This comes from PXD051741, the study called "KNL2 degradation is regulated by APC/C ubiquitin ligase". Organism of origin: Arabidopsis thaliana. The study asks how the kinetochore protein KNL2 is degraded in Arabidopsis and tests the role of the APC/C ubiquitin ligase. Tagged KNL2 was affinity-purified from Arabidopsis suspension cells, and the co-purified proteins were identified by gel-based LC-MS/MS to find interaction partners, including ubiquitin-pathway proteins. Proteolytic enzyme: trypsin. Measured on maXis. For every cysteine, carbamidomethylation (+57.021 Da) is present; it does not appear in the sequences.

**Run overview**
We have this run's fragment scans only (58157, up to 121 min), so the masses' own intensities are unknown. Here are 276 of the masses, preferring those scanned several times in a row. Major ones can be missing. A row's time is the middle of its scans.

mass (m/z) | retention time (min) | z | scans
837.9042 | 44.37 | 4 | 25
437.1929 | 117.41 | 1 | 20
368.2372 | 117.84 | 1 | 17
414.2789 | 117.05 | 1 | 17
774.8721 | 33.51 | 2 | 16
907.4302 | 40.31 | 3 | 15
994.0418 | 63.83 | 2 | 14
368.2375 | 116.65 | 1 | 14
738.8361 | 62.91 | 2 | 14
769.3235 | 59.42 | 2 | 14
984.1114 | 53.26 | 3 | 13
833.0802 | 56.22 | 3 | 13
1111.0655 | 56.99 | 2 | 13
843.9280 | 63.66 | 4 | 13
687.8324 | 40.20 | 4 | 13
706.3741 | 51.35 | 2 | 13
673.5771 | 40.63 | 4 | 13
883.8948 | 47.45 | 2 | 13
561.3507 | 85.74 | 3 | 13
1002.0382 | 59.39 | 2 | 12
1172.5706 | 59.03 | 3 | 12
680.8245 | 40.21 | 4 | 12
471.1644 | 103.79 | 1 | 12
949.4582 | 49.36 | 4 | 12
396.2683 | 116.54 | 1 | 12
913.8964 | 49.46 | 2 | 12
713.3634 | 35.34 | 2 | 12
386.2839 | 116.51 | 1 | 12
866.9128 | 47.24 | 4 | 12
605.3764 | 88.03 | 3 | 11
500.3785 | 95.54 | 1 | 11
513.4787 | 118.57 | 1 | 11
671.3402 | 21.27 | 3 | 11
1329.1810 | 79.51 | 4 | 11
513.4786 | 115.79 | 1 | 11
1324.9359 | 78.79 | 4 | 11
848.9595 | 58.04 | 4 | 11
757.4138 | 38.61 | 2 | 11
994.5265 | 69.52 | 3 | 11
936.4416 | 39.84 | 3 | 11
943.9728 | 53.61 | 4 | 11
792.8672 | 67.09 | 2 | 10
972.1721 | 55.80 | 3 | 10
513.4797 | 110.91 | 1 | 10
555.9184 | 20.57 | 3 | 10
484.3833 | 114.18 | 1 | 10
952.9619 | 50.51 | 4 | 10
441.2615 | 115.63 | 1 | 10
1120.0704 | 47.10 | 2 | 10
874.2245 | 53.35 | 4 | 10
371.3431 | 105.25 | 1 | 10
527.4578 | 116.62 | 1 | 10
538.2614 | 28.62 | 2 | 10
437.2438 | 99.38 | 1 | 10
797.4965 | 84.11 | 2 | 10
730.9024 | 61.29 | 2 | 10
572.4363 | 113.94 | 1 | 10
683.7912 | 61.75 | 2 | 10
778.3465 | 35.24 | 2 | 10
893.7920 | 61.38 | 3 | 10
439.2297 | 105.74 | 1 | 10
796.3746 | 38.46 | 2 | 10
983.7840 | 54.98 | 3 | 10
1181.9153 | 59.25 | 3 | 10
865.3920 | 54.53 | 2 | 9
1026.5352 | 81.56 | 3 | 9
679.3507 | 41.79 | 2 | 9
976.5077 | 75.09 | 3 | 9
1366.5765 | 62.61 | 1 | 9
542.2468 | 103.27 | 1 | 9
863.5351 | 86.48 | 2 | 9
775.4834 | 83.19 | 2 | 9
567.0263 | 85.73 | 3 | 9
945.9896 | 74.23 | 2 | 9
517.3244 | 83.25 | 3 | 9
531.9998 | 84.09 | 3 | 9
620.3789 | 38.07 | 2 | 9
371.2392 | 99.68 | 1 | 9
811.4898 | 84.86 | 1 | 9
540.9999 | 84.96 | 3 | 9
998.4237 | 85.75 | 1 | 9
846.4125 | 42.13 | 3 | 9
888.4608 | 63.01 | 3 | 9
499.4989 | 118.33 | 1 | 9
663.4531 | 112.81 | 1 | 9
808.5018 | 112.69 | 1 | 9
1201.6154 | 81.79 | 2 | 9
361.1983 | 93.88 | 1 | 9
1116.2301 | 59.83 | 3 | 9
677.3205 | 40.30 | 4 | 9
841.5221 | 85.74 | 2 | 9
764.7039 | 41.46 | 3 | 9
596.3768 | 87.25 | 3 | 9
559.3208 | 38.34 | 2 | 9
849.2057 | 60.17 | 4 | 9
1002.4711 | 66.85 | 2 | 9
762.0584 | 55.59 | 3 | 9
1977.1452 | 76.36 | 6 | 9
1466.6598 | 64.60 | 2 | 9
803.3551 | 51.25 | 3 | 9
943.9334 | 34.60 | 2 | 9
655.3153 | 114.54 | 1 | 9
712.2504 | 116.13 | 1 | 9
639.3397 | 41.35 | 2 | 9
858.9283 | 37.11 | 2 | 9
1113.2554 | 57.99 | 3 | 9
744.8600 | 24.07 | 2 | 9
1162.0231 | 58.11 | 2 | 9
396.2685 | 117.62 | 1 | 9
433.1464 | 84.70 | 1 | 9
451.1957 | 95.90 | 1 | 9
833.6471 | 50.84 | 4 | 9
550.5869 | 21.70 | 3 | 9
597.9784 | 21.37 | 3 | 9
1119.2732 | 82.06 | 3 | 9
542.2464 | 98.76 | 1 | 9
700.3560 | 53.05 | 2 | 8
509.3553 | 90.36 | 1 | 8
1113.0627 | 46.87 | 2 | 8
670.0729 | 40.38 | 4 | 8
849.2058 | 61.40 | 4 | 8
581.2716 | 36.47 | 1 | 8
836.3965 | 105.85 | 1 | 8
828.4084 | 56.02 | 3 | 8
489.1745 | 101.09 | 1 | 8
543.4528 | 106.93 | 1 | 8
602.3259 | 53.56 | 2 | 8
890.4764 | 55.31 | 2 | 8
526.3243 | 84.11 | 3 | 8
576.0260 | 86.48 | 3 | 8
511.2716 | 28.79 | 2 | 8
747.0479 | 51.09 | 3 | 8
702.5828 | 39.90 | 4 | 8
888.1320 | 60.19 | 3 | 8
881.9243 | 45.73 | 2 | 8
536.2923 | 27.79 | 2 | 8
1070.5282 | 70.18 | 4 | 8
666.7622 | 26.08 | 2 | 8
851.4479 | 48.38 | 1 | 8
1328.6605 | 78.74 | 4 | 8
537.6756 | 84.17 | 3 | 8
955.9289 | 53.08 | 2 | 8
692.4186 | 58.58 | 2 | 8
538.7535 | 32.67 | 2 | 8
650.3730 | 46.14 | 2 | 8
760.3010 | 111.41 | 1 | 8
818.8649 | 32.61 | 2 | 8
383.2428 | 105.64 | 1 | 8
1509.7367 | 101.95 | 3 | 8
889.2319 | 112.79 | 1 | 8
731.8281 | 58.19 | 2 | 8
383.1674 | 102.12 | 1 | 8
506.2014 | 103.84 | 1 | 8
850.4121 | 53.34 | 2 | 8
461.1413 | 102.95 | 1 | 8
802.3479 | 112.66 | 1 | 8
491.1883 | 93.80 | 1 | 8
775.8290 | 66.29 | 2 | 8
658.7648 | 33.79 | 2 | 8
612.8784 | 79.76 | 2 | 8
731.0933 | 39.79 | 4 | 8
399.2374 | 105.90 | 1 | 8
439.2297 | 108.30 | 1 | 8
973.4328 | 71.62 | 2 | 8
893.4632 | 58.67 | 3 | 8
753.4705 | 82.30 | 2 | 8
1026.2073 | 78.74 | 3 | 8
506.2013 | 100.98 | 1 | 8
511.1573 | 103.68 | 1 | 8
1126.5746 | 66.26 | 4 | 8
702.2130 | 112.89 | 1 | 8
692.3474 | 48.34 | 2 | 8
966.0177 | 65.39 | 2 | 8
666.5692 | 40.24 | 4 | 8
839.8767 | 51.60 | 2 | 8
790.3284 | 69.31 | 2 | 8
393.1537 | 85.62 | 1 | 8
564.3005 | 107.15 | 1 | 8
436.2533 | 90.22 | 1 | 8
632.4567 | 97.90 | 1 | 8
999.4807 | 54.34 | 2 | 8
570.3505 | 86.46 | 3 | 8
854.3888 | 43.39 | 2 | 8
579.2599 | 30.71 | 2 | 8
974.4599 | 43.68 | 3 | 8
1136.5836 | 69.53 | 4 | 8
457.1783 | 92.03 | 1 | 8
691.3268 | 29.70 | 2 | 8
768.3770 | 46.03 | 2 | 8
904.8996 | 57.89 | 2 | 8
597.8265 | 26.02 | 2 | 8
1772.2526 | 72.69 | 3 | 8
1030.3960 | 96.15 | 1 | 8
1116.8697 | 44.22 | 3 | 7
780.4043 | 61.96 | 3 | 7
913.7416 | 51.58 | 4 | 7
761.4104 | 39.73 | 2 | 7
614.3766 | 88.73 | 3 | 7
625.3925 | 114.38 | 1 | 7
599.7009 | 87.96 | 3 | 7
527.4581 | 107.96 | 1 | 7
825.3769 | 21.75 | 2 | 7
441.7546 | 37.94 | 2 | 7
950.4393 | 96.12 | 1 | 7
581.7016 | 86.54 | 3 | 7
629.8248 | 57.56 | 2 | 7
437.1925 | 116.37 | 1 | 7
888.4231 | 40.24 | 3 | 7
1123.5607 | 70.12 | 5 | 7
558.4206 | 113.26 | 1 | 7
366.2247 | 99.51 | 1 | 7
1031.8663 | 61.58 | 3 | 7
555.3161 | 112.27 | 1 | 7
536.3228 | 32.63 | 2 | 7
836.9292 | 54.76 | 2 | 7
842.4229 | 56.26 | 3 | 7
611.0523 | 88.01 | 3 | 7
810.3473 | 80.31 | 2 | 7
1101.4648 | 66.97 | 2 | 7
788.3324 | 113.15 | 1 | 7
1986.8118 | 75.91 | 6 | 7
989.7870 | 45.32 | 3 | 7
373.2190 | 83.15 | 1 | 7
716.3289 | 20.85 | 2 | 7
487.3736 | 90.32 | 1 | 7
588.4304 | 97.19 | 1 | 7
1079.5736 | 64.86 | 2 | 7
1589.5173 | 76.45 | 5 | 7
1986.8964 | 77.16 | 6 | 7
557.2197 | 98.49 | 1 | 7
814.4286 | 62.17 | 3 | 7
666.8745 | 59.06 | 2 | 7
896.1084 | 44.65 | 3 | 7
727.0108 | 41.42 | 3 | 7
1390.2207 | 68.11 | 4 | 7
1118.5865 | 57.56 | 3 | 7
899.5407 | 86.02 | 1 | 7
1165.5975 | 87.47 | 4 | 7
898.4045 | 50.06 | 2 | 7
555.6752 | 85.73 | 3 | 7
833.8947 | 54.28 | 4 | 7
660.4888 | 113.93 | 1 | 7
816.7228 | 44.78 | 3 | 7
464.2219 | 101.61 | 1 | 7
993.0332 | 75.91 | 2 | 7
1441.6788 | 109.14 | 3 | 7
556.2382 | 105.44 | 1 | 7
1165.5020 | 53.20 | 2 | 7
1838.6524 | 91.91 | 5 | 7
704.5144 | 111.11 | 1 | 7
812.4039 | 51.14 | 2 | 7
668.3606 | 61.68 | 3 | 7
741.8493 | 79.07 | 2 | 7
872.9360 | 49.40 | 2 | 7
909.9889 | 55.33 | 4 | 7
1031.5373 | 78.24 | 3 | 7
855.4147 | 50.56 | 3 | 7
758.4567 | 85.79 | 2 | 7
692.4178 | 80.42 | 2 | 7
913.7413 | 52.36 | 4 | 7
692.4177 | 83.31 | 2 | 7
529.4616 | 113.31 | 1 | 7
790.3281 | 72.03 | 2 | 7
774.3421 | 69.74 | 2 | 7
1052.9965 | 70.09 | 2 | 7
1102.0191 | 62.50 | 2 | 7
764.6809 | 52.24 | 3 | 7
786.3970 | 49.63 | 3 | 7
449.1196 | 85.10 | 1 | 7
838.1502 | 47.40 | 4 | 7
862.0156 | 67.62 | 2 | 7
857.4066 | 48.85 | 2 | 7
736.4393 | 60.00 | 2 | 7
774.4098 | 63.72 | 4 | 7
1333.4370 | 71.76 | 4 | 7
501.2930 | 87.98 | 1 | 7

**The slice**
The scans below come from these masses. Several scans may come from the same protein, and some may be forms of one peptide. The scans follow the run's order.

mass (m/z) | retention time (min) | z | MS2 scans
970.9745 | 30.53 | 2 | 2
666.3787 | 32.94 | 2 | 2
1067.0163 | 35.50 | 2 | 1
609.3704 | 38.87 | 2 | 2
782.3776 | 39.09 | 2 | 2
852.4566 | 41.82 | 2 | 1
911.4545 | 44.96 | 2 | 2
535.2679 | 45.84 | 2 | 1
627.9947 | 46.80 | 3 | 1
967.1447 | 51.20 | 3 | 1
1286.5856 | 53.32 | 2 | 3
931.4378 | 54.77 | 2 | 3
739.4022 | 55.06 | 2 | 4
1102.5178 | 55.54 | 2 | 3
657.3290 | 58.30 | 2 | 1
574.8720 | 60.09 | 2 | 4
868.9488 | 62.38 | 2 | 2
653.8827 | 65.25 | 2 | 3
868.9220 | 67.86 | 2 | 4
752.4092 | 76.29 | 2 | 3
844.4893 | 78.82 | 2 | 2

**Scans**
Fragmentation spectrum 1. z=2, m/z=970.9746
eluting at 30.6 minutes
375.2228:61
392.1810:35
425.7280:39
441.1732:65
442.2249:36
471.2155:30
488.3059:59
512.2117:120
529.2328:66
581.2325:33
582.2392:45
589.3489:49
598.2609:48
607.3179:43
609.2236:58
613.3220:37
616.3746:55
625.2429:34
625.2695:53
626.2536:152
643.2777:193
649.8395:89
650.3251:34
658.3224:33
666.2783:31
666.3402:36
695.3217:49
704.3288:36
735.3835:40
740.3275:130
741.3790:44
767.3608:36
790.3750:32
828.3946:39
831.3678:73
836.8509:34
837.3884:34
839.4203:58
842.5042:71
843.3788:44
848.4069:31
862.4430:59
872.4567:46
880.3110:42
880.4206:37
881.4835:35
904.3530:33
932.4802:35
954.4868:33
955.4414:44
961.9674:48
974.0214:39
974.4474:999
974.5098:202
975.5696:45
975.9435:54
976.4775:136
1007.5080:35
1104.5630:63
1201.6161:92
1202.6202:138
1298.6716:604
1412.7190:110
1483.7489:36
Best hit: QSNQANPPPPATSDYVVR
Conf.: good, 90%
Other candidates: none
Peaks accounted for: 839.4203 = y7 | 1007.5080 = y9 | 1104.5630 = y10 | 1201.6161 = y11 | 1298.6716 = y12 | 649.8395 = y12(2+) | 1412.7190 = y13 | 1483.7489 = y14 | 529.2328 = b5 | 643.2777 = b6 | 740.3275 = b7 | 837.3884 = b8 | 441.1732 = b4-NH3 | 512.2117 = b5-NH3 | 625.2695 = b6-H2O | 626.2536 = b6-NH3 | 961.9674 = precursor-H2O(2+)

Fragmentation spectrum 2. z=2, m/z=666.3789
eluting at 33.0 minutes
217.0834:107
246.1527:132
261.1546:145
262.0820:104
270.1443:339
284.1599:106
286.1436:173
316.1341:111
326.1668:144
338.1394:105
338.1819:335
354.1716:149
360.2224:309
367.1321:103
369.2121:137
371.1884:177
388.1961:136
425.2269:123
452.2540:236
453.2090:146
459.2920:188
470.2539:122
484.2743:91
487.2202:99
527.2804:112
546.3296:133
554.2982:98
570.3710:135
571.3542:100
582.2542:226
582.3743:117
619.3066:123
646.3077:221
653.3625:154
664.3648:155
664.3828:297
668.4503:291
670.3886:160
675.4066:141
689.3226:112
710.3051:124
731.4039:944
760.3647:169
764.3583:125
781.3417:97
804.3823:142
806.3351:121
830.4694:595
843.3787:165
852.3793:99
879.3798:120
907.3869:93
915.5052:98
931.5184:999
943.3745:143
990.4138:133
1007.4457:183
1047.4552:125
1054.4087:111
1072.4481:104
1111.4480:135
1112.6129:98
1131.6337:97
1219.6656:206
Best hit: LSSITVGQSVVNK
Conf.: firm, 99%
Other candidates: none
Peaks accounted for: 261.1546 = y2 | 360.2224 = y3 | 459.2920 = y4 | 546.3296 = y5 | 731.4039 = y7 | 830.4694 = y8 | 931.5184 = y9 | 1131.6337 = y11 | 270.1443 = b3-H2O | 484.2743 = b5-H2O

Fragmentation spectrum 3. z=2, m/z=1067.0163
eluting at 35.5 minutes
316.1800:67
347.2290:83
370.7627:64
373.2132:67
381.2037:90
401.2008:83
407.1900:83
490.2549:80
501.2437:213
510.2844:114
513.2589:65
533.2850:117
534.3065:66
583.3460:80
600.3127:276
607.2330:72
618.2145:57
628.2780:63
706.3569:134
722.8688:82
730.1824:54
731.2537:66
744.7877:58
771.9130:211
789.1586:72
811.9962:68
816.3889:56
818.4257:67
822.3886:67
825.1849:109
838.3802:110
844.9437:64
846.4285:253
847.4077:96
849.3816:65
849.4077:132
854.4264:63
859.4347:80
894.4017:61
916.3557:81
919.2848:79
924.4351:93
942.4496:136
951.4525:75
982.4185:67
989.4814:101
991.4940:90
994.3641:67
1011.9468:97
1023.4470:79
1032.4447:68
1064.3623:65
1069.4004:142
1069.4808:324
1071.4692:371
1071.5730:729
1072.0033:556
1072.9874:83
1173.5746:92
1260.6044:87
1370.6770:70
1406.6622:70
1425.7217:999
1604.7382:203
Best hit: TLNSISEQSPSGNEDQVSLK
Conf.: good, 90%
Other candidates: none
Peaks accounted for: 347.2290 = y3 | 818.4257 = y7 | 989.4814 = y9 | 1173.5746 = y11 | 1260.6044 = y12 | 1604.7382 = y15 | 942.4496 = b9-H2O

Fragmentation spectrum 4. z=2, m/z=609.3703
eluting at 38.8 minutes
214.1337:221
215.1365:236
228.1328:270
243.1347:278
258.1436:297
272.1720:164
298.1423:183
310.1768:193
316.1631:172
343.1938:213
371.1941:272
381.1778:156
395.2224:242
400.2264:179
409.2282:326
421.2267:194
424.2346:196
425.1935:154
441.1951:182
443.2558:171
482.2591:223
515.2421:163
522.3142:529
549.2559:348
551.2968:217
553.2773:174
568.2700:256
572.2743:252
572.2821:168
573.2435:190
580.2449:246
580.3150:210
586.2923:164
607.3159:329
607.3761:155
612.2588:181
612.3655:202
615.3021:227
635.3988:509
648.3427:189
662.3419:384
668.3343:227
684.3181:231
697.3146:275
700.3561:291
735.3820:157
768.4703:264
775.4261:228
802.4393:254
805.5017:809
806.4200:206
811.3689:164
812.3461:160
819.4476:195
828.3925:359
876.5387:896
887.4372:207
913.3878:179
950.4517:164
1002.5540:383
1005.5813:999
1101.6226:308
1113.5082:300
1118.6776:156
Best hit: VLEAGLLLHPR
Conf.: firm, 99%
Other candidates: none
Peaks accounted for: 272.1720 = y2 | 409.2282 = y3 | 522.3142 = y4 | 635.3988 = y5 | 805.5017 = y7 | 876.5387 = y8 | 1005.5813 = y9 | 1118.6776 = y10 | 371.1941 = LEAG internal

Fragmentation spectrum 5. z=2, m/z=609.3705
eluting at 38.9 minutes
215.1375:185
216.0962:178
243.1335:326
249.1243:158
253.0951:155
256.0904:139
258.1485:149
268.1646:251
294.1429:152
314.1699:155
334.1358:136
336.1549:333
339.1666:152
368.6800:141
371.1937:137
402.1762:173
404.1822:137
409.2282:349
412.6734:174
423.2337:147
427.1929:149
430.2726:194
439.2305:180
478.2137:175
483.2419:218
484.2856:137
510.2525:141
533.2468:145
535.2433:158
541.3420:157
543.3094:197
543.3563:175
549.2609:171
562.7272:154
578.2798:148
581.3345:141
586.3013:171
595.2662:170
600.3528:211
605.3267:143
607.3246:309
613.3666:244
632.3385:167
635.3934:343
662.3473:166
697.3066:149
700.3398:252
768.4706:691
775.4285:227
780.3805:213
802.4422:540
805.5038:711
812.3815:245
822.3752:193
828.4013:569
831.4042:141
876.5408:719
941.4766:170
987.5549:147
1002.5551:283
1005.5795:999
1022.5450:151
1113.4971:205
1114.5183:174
The same precursor as scan 4 and at about the same time. Shared peaks include scan 4's y3, y5, y7, y8 and y9.
Best hit: VLEAGLLLHPR
Conf.: firm, 99%
Other candidates: none
Peaks accounted for: 409.2282 = y3 | 635.3934 = y5 | 805.5038 = y7 | 876.5408 = y8 | 1005.5795 = y9 | 987.5549 = y9-H2O | 314.1699 = LEA internal | 371.1937 = LEAG internal

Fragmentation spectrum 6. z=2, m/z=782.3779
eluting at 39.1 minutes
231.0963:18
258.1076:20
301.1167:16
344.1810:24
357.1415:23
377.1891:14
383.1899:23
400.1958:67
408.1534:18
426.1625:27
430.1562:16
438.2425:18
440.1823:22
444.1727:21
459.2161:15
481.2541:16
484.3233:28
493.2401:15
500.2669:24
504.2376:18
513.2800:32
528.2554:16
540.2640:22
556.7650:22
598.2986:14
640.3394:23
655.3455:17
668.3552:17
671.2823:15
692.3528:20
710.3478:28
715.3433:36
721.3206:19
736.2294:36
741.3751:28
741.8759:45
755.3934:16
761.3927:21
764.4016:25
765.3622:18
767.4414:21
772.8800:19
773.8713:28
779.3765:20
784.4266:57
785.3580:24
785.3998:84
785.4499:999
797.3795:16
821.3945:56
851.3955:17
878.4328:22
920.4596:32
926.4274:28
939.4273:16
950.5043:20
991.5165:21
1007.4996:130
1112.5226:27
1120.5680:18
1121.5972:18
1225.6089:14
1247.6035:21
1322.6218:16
Best hit: SGPSDISVEELSSTR
Conf.: good, 90%
Other candidates: none
Peaks accounted for: 692.3528 = y6 | 821.3945 = y7 | 920.4596 = y8 | 1007.4996 = y9 | 1120.5680 = y10 | 1322.6218 = y12 | 710.3478 = y13(2+) | 444.1727 = b5 | 426.1625 = b5-H2O | 773.8713 = precursor-NH3(2+)

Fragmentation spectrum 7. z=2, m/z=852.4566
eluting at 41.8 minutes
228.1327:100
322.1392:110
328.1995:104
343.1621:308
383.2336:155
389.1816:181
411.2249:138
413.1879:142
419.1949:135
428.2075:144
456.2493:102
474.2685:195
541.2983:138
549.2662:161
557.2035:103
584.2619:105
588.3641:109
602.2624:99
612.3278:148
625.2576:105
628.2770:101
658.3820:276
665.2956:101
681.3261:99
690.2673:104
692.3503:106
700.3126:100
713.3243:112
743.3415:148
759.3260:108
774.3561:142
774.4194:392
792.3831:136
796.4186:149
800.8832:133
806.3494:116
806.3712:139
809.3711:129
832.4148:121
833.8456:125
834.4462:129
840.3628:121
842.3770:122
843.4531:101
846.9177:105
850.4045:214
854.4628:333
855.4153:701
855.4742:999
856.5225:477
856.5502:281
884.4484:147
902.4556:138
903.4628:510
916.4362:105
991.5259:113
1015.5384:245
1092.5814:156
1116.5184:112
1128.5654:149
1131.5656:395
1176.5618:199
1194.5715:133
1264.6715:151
Best hit: LPSAATATGFYQLHVK
Conf.: good, 90%
Other candidates: none
Peaks accounted for: 383.2336 = y3 | 991.5259 = y8 | 1092.5814 = y9 | 1264.6715 = y11 | 541.2983 = b6 | 612.3278 = b7 | 843.4531 = precursor-H2O(2+)

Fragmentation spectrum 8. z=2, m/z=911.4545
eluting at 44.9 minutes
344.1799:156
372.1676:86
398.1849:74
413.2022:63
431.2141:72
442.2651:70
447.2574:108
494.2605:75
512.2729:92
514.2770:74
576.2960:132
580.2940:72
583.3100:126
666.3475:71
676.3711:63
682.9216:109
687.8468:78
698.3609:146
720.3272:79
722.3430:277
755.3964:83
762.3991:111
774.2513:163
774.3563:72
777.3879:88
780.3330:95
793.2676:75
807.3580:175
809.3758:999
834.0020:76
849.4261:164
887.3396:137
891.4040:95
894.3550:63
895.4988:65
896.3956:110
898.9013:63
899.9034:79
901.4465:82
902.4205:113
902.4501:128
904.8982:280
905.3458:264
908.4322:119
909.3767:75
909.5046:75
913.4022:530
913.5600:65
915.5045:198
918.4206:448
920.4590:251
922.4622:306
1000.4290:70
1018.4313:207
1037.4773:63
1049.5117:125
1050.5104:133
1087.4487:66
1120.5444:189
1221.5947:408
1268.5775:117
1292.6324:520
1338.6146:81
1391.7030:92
Best hit: TELSVATAEASSVSDNLK
Conf.: firm, 99%
Other candidates: none
Peaks accounted for: 576.2960 = y5 | 762.3991 = y7 | 849.4261 = y8 | 920.4590 = y9 | 1049.5117 = y10 | 1120.5444 = y11 | 1221.5947 = y12 | 1292.6324 = y13 | 1391.7030 = y14 | 344.1799 = b3 | 431.2141 = b4 | 902.4501 = b9 | 687.8468 = y14-NH3(2+) | 413.2022 = b4-H2O | 512.2729 = b5-H2O | 583.3100 = b6-H2O | 755.3964 = b8-H2O | 1050.5104 = y10 13C

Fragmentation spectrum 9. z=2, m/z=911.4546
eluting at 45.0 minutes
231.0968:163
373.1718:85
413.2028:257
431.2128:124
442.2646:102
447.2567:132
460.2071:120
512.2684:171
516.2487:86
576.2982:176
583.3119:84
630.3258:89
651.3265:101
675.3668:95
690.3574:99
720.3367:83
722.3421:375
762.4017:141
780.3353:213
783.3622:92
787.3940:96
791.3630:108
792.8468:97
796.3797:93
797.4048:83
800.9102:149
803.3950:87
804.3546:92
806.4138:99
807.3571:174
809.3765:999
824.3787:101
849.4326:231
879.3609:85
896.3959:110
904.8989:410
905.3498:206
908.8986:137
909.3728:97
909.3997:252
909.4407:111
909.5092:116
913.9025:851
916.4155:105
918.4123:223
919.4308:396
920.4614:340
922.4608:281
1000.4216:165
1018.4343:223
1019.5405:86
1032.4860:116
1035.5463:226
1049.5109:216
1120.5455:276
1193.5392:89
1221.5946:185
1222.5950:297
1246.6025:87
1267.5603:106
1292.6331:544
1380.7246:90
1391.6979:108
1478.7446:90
The same precursor as scan 8 and at about the same time. The peaks in common include scan 8's y7, y8, y9, y10, y11, y12, y13 and y14.
Best hit: TELSVATAEASSVSDNLK
Conf.: firm, 99%
Other candidates: none
Peaks accounted for: 576.2982 = y5 | 675.3668 = y6 | 762.4017 = y7 | 849.4326 = y8 | 920.4614 = y9 | 1049.5109 = y10 | 1120.5455 = y11 | 1221.5946 = y12 | 1292.6331 = y13 | 1391.6979 = y14 | 1478.7446 = y15 | 231.0968 = b2 | 431.2128 = b4 | 1032.4860 = y10-NH3 | 516.2487 = y10-H2O(2+) | 413.2028 = b4-H2O | 512.2684 = b5-H2O | 583.3119 = b6-H2O | 373.1718 = ATAE internal

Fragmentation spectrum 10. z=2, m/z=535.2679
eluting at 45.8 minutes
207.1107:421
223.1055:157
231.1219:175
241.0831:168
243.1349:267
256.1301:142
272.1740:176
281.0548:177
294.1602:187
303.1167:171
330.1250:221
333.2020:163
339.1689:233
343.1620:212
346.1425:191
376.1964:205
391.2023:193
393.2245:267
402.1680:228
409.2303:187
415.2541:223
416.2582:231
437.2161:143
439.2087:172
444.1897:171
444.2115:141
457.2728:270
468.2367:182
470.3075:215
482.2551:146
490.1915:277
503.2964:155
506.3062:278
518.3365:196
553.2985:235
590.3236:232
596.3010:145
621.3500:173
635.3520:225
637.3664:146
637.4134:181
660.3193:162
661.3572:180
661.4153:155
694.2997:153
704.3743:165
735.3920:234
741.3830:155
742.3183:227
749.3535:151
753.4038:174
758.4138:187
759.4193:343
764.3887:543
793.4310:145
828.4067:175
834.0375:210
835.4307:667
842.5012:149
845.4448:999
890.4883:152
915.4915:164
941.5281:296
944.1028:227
Best hit: SFAEEIFAR
Conf.: firm, 99%
Other candidates: none
Peaks accounted for: 393.2245 = y3 | 506.3062 = y4 | 635.3520 = y5 | 764.3887 = y6 | 835.4307 = y7 | 376.1964 = y3-NH3 | 207.1107 = a2

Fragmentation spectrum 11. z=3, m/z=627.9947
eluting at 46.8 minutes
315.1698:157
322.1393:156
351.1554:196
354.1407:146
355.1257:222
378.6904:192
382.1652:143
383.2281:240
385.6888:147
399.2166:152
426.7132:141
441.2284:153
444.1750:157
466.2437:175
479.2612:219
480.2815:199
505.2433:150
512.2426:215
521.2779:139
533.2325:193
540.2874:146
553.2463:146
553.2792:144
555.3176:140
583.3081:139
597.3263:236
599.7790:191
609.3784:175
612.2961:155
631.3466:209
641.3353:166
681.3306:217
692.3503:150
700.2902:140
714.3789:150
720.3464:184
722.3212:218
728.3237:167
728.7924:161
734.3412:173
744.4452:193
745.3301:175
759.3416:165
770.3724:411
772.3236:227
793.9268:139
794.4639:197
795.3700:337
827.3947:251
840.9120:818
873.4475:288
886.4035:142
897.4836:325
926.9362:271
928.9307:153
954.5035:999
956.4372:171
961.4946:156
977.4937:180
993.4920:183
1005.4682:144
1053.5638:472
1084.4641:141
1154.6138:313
Best hit: ELEQNLTVIAETVHER via the M+1 peak
Conf.: good, 90%
Other candidates: none
Peaks accounted for: 441.2284 = y3 | 540.2874 = y4 | 641.3353 = y5 | 770.3724 = y6 | 385.6888 = y6(2+) | 954.5035 = y8 | 1053.5638 = y9 | 1154.6138 = y10

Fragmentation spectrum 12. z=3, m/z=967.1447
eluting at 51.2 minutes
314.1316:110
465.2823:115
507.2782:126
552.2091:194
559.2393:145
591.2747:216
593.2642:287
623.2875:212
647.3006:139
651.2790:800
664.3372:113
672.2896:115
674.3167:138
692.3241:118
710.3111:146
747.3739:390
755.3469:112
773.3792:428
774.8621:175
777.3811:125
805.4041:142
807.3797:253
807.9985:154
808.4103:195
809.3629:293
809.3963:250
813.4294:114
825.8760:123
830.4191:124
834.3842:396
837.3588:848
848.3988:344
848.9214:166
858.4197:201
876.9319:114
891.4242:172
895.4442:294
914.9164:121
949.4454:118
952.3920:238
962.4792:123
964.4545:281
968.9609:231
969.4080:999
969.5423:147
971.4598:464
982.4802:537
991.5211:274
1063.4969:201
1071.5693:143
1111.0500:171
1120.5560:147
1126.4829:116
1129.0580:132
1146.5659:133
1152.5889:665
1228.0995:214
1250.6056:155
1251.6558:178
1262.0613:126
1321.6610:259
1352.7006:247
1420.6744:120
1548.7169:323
Best hit: TETIYAGGQETHGVLSSPSELVWAPNR
Conf.: tentative, 60%
Other candidates: none
Peaks accounted for: 1071.5693 = y9 | 1111.0500 = y21(2+) | 1146.5659 = y22(2+) | 1228.0995 = y23(2+) | 1129.0580 = b22(2+) | 314.1316 = b3-H2O | 949.4454 = b19-H2O(2+)

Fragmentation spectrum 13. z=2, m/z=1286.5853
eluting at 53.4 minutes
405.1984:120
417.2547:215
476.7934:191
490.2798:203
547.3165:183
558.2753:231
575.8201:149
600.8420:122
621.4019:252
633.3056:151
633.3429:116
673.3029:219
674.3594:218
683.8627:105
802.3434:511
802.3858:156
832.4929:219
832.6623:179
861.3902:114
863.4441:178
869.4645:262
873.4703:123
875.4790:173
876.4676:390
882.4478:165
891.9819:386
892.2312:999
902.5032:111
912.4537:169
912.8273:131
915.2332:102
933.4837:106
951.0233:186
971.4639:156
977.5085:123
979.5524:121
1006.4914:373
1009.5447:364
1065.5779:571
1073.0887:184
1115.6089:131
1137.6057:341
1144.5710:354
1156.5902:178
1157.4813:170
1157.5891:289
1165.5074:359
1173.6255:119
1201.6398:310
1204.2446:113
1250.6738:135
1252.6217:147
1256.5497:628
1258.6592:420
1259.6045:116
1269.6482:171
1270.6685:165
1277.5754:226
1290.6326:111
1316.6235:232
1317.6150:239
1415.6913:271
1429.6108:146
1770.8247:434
Best hit: DTIEVDEPEEVGDPLTAEEVEEK
Conf.: good, 90%
Other candidates: none
Peaks accounted for: 405.1984 = y3 | 633.3056 = y5 | 1144.5710 = y10 | 1259.6045 = y11 | 1316.6235 = y12 | 1415.6913 = y13 | 1770.8247 = y16 | 558.2753 = b5 | 673.3029 = b6 | 802.3434 = b7 | 1157.4813 = b10 | 1256.5497 = b11 | 1277.5754 = precursor-H2O(2+)

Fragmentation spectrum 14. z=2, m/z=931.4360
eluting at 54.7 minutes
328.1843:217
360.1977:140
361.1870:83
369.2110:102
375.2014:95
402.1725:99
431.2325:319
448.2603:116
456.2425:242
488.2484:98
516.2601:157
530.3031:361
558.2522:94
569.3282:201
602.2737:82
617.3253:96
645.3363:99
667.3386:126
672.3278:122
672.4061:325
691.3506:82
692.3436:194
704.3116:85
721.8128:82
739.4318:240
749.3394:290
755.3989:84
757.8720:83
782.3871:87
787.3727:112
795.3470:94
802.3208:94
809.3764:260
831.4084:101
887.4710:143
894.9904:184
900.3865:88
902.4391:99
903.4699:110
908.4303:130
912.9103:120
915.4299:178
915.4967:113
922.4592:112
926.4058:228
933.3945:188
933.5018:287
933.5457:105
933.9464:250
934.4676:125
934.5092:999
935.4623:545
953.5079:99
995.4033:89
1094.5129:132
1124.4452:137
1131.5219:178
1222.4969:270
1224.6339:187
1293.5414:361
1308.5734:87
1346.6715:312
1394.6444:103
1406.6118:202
Best hit: DLVQIAVEDSVDSDDGGK
Conf.: good, 90%
Other candidates: none
Peaks accounted for: 1222.4969 = y12 | 1293.5414 = y13 | 1406.6118 = y14 | 328.1843 = b3 | 456.2425 = b4 | 569.3282 = b5 | 739.4318 = b7

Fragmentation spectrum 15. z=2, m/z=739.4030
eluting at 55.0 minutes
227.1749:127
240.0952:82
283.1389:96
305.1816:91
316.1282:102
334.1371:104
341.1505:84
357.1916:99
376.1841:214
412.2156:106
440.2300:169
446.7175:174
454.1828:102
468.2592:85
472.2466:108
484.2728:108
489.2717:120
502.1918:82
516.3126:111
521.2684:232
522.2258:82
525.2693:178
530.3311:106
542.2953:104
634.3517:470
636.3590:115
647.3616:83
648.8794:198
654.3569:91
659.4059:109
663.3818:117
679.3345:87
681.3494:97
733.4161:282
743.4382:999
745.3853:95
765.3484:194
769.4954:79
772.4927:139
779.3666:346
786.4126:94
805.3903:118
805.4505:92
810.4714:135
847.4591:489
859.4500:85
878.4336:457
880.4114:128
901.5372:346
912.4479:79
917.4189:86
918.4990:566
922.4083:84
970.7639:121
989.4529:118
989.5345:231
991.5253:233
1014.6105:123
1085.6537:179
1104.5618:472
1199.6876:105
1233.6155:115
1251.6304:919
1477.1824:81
Best hit: ILFDAANVLTGSTR
Conf.: firm, 99%
Other candidates: none
Peaks accounted for: 521.2684 = y5 | 634.3517 = y6 | 733.4161 = y7 | 847.4591 = y8 | 918.4990 = y9 | 989.5345 = y10 | 1104.5618 = y11 | 1251.6304 = y12 | 227.1749 = b2 | 489.2717 = b4 | 745.3853 = b7 | 1233.6155 = y12-H2O | 542.2953 = b5-H2O | 334.1371 = FDA internal | 376.1841 = LFD internal

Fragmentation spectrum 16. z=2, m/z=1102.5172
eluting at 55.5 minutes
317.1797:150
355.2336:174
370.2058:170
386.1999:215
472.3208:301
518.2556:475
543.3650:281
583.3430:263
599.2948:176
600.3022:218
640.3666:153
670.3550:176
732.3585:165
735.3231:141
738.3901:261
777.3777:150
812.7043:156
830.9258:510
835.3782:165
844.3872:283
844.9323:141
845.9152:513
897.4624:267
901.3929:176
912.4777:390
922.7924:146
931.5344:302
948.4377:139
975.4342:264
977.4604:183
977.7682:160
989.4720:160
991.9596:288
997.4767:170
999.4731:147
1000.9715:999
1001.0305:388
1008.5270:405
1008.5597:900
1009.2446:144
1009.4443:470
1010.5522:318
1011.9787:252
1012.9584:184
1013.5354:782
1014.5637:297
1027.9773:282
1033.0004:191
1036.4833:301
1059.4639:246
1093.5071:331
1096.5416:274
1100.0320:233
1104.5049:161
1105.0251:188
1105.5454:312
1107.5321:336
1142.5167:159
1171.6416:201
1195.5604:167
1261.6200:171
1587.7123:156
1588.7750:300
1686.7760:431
Best hit: LQLDLGNSATSEDQDVSNLAN
Conf.: firm, 99%
Other candidates: none
Peaks accounted for: 317.1797 = y3 | 518.2556 = y5 | 732.3585 = y7 | 975.4342 = y9 | 355.2336 = b3 | 583.3430 = b5 | 640.3666 = b6 | 912.4777 = b9 | 1013.5354 = b10 | 1587.7123 = b15 | 1686.7760 = b16 | 600.3022 = y6-NH3 | 1093.5071 = precursor-H2O(2+) | 386.1999 = SNLA internal

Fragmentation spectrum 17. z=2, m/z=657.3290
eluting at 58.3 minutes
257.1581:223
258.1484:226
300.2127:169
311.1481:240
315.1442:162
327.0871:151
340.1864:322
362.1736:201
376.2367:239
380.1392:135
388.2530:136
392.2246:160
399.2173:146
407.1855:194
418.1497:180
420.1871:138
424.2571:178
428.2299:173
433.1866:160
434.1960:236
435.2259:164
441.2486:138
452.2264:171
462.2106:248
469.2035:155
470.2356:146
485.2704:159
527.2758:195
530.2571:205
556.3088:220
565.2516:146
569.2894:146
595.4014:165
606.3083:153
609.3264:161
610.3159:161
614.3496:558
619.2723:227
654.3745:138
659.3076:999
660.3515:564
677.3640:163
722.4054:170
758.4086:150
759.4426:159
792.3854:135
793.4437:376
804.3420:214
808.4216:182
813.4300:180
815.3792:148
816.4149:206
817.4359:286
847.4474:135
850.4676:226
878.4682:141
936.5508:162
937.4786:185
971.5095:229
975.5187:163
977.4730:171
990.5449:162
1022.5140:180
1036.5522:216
Best hit: YNWGALSFDIK
Conf.: good, 90%
Other candidates: none
Peaks accounted for: 609.3264 = y5 | 722.4054 = y6 | 793.4437 = y7 | 850.4676 = y8 | 1036.5522 = y9

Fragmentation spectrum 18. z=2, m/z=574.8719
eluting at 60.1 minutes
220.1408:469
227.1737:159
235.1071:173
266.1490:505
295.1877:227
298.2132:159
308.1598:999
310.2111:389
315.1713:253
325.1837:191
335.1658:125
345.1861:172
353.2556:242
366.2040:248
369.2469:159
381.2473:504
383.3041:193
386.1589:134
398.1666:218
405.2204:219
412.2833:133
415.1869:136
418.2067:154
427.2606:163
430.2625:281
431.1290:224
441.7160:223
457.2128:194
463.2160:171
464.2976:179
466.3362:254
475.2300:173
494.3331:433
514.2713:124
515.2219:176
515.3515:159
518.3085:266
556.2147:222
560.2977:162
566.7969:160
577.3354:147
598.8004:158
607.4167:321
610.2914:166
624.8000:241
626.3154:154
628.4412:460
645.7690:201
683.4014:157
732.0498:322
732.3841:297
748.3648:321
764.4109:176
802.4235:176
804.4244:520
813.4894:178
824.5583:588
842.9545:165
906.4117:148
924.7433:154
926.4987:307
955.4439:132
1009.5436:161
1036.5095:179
Best hit: NPLPVLAILAK
Conf.: tentative, 45%
Other candidates: none
Peaks accounted for: 515.3515 = y5 | 628.4412 = y6 | 824.5583 = y8 | 325.1837 = b3 | 308.1598 = b3-NH3 | 405.2204 = b4-NH3

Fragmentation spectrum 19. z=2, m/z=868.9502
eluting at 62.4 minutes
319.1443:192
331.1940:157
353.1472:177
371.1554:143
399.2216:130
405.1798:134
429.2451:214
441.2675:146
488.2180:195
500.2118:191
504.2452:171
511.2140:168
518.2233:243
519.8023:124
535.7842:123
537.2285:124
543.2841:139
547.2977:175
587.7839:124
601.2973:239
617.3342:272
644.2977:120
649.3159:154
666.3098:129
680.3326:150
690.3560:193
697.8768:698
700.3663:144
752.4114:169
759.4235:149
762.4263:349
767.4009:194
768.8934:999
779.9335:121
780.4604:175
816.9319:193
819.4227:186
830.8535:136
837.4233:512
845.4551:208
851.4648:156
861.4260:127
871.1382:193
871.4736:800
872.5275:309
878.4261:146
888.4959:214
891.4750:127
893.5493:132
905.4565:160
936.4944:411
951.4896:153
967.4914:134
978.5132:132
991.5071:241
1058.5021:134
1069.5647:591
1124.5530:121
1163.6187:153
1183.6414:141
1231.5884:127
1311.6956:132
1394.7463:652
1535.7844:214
Best hit: VTPEFNLVFFNPNAK
Conf.: firm, 99%
Other candidates: none
Peaks accounted for: 429.2451 = y4 | 543.2841 = y5 | 690.3560 = y6 | 837.4233 = y7 | 936.4944 = y8 | 1163.6187 = y10 | 768.8934 = y13(2+) | 819.4227 = y14(2+)

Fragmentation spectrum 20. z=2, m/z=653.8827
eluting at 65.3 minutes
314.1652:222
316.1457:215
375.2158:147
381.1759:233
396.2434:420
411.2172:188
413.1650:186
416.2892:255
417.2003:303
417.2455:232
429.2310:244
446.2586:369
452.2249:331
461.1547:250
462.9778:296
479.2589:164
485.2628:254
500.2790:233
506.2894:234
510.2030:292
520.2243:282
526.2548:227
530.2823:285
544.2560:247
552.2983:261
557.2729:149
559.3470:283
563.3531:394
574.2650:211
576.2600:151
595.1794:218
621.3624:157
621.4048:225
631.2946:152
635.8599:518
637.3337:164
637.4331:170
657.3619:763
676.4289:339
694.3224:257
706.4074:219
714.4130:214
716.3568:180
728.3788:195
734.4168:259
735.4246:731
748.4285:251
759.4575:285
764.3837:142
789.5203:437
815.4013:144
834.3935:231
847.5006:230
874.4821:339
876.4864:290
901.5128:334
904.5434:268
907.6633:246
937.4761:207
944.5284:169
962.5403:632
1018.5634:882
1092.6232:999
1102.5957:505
Best hit: TLSTDILFGLVK
Conf.: good, 90%
Other candidates: none
Peaks accounted for: 416.2892 = y4 | 563.3531 = y5 | 676.4289 = y6 | 789.5203 = y7 | 904.5434 = y8 | 1092.6232 = y10

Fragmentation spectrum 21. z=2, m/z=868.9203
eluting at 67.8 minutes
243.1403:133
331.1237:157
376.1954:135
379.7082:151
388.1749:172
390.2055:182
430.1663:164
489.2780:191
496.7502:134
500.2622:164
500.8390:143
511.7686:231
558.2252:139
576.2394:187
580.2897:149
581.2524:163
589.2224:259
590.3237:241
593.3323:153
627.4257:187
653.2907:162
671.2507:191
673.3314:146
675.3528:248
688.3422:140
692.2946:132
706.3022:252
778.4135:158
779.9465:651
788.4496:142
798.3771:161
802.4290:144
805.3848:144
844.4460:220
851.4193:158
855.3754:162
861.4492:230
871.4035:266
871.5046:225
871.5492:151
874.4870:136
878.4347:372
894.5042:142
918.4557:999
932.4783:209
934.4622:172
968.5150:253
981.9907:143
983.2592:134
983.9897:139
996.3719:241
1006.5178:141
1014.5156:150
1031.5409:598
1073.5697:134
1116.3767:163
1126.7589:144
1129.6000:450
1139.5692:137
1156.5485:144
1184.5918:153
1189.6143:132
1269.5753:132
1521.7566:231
Best hit: SQDFEVLGWWSLNR
Conf.: firm, 99%
Other candidates: none
Peaks accounted for: 489.2780 = y4 | 675.3528 = y5 | 918.4557 = y7 | 1031.5409 = y8 | 1521.7566 = y12 | 331.1237 = b3 | 706.3022 = b6 | 1014.5156 = y8-NH3 | 589.2224 = b5-H2O

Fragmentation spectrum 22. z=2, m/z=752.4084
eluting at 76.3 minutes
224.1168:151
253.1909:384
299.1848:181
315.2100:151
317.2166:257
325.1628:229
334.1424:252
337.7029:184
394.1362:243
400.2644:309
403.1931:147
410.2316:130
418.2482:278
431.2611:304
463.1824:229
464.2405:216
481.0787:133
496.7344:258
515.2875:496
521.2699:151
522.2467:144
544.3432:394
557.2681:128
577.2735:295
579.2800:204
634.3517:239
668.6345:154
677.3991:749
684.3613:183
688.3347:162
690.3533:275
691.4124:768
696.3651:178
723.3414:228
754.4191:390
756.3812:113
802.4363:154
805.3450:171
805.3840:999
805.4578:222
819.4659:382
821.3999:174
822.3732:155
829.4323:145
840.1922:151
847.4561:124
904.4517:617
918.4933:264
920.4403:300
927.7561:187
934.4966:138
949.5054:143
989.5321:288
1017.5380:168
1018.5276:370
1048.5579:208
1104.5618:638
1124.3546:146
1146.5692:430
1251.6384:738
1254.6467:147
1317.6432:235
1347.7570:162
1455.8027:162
Compared with scan 15, this peptide measures about 26.01 Da heavier. Shared peaks include that scan's y5, y6, y8, y9, y10, y11 and y12. Shifted by that mass: scan 15's b2 to 253.1909, b4 to 515.2875.
Best hit: [+26.0157]-ILFDAANVLTGSTR
Conf.: good, 90%
Other candidates: none
Peaks accounted for: 521.2699 = y5 | 634.3517 = y6 | 847.4561 = y8 | 918.4933 = y9 | 989.5321 = y10 | 1104.5618 = y11 | 1251.6384 = y12 | 253.1909 = b2 | 400.2644 = b3 | 515.2875 = b4 | 403.1931 = y4-NH3 | 334.1424 = FDA internal

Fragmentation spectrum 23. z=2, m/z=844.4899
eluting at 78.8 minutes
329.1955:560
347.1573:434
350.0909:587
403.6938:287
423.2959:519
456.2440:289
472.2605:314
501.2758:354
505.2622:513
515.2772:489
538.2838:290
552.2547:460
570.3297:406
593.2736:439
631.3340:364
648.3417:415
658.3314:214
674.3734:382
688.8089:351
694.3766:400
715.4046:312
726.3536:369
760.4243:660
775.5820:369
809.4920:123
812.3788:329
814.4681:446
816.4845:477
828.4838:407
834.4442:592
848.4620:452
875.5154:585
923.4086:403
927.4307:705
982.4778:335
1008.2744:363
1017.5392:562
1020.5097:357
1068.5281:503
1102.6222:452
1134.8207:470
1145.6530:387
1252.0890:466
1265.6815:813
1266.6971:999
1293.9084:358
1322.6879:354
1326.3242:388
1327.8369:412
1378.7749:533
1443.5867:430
Best hit: VPIIYEVLLFATPGR
Conf.: firm, 99%
Other candidates: none
Peaks accounted for: 329.1955 = y3 | 501.2758 = y5 | 648.3417 = y6 | 1102.6222 = y10 | 1265.6815 = y11 | 1378.7749 = y12 | 423.2959 = b4 | 715.4046 = b6 | 814.4681 = b7

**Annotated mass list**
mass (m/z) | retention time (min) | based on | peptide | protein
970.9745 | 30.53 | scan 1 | QSNQANPPPPATSDYVVR | hypothetical protein (A0A7G2F7S9)
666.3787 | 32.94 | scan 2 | LSSITVGQSVVNK | F19K16.1
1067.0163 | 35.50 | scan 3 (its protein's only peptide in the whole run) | TLNSISEQSPSGNEDQVSLK | CAMTA4 (rests on one peptide)
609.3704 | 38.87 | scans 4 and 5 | VLEAGLLLHPR | Uncharacterized protein At2g25800 (O82317)
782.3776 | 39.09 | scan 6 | SGPSDISVEELSSTR | F15O4.11 (Q9LQH4)
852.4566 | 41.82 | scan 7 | LPSAATATGFYQLHVK | a variant or close relative of 2-oxoglutarate dehydrogenase, mitochondrial (F4IWV2)
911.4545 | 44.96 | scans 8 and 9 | TELSVATAEASSVSDNLK | F15O4.11 (Q9LQH4)
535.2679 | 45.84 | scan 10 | SFAEEIFAR | ESP3
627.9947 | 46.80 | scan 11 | ELEQNLTVIAETVHER via the M+1 peak | Uncharacterized protein At2g25800 (O82317)
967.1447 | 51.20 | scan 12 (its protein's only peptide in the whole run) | TETIYAGGQETHGVLSSPSELVWAPNR (uncertain) | At5g54830, if the peptide is right (rests on one peptide)
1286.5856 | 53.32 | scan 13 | DTIEVDEPEEVGDPLTAEEVEEK | CHR17
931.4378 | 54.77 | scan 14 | DLVQIAVEDSVDSDDGGK | Uncharacterized protein At2g25800 (O82317)
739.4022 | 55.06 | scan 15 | ILFDAANVLTGSTR | F19K16.1
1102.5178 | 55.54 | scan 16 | LQLDLGNSATSEDQDVSNLAN | F19K16.1
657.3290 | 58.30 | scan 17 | YNWGALSFDIK | AAO2
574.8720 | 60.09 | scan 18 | NPLPVLAILAK (only a guess) | Uncharacterized protein At2g25800 (O82317), if the peptide is right
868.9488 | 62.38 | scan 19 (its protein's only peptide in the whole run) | VTPEFNLVFFNPNAK | GB210 (rests on one peptide)
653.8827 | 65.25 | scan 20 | TLSTDILFGLVK | ESP3
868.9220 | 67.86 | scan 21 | SQDFEVLGWWSLNR | F19K16.1
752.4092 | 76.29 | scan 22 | [+26.0157]-ILFDAANVLTGSTR | F19K16.1
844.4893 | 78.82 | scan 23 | VPIIYEVLLFATPGR | AAO2

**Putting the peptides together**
- Scans 2, 15, 16, 21 and 22: 4 peptides of F18B13.11 protein (F19K16.1, Q9S7T4). These scans cover residues 269-281, 421-434, 447-467 and 990-1003 of its 1076 residues.
- Scans 4, 5, 11 and 14: 3 peptides of Uncharacterized protein At2g25800 (At2g25800, O82317). These scans cover residues 213-223, 562-579 and 833-848 of its 993 residues. Scan 18 may belong here too.
- Scans 6, 8 and 9: 2 peptides of F15O4.11 (Q9LQH4). These scans cover residues 836-850 and 1158-1175 of its 1465 residues.
- Scans 10 and 20: 2 peptides of Pre-mRNA-splicing factor ATP-dependent RNA helicase DEAH1 (ESP3, Q8VY00). These scans cover residues 59-67 and 530-541 of its 1044 residues.
- Scans 17 and 23: 2 peptides of Indole-3-acetaldehyde oxidase (AAO2, Q7G192). These scans cover residues 879-889 and 995-1009 of its 1321 residues.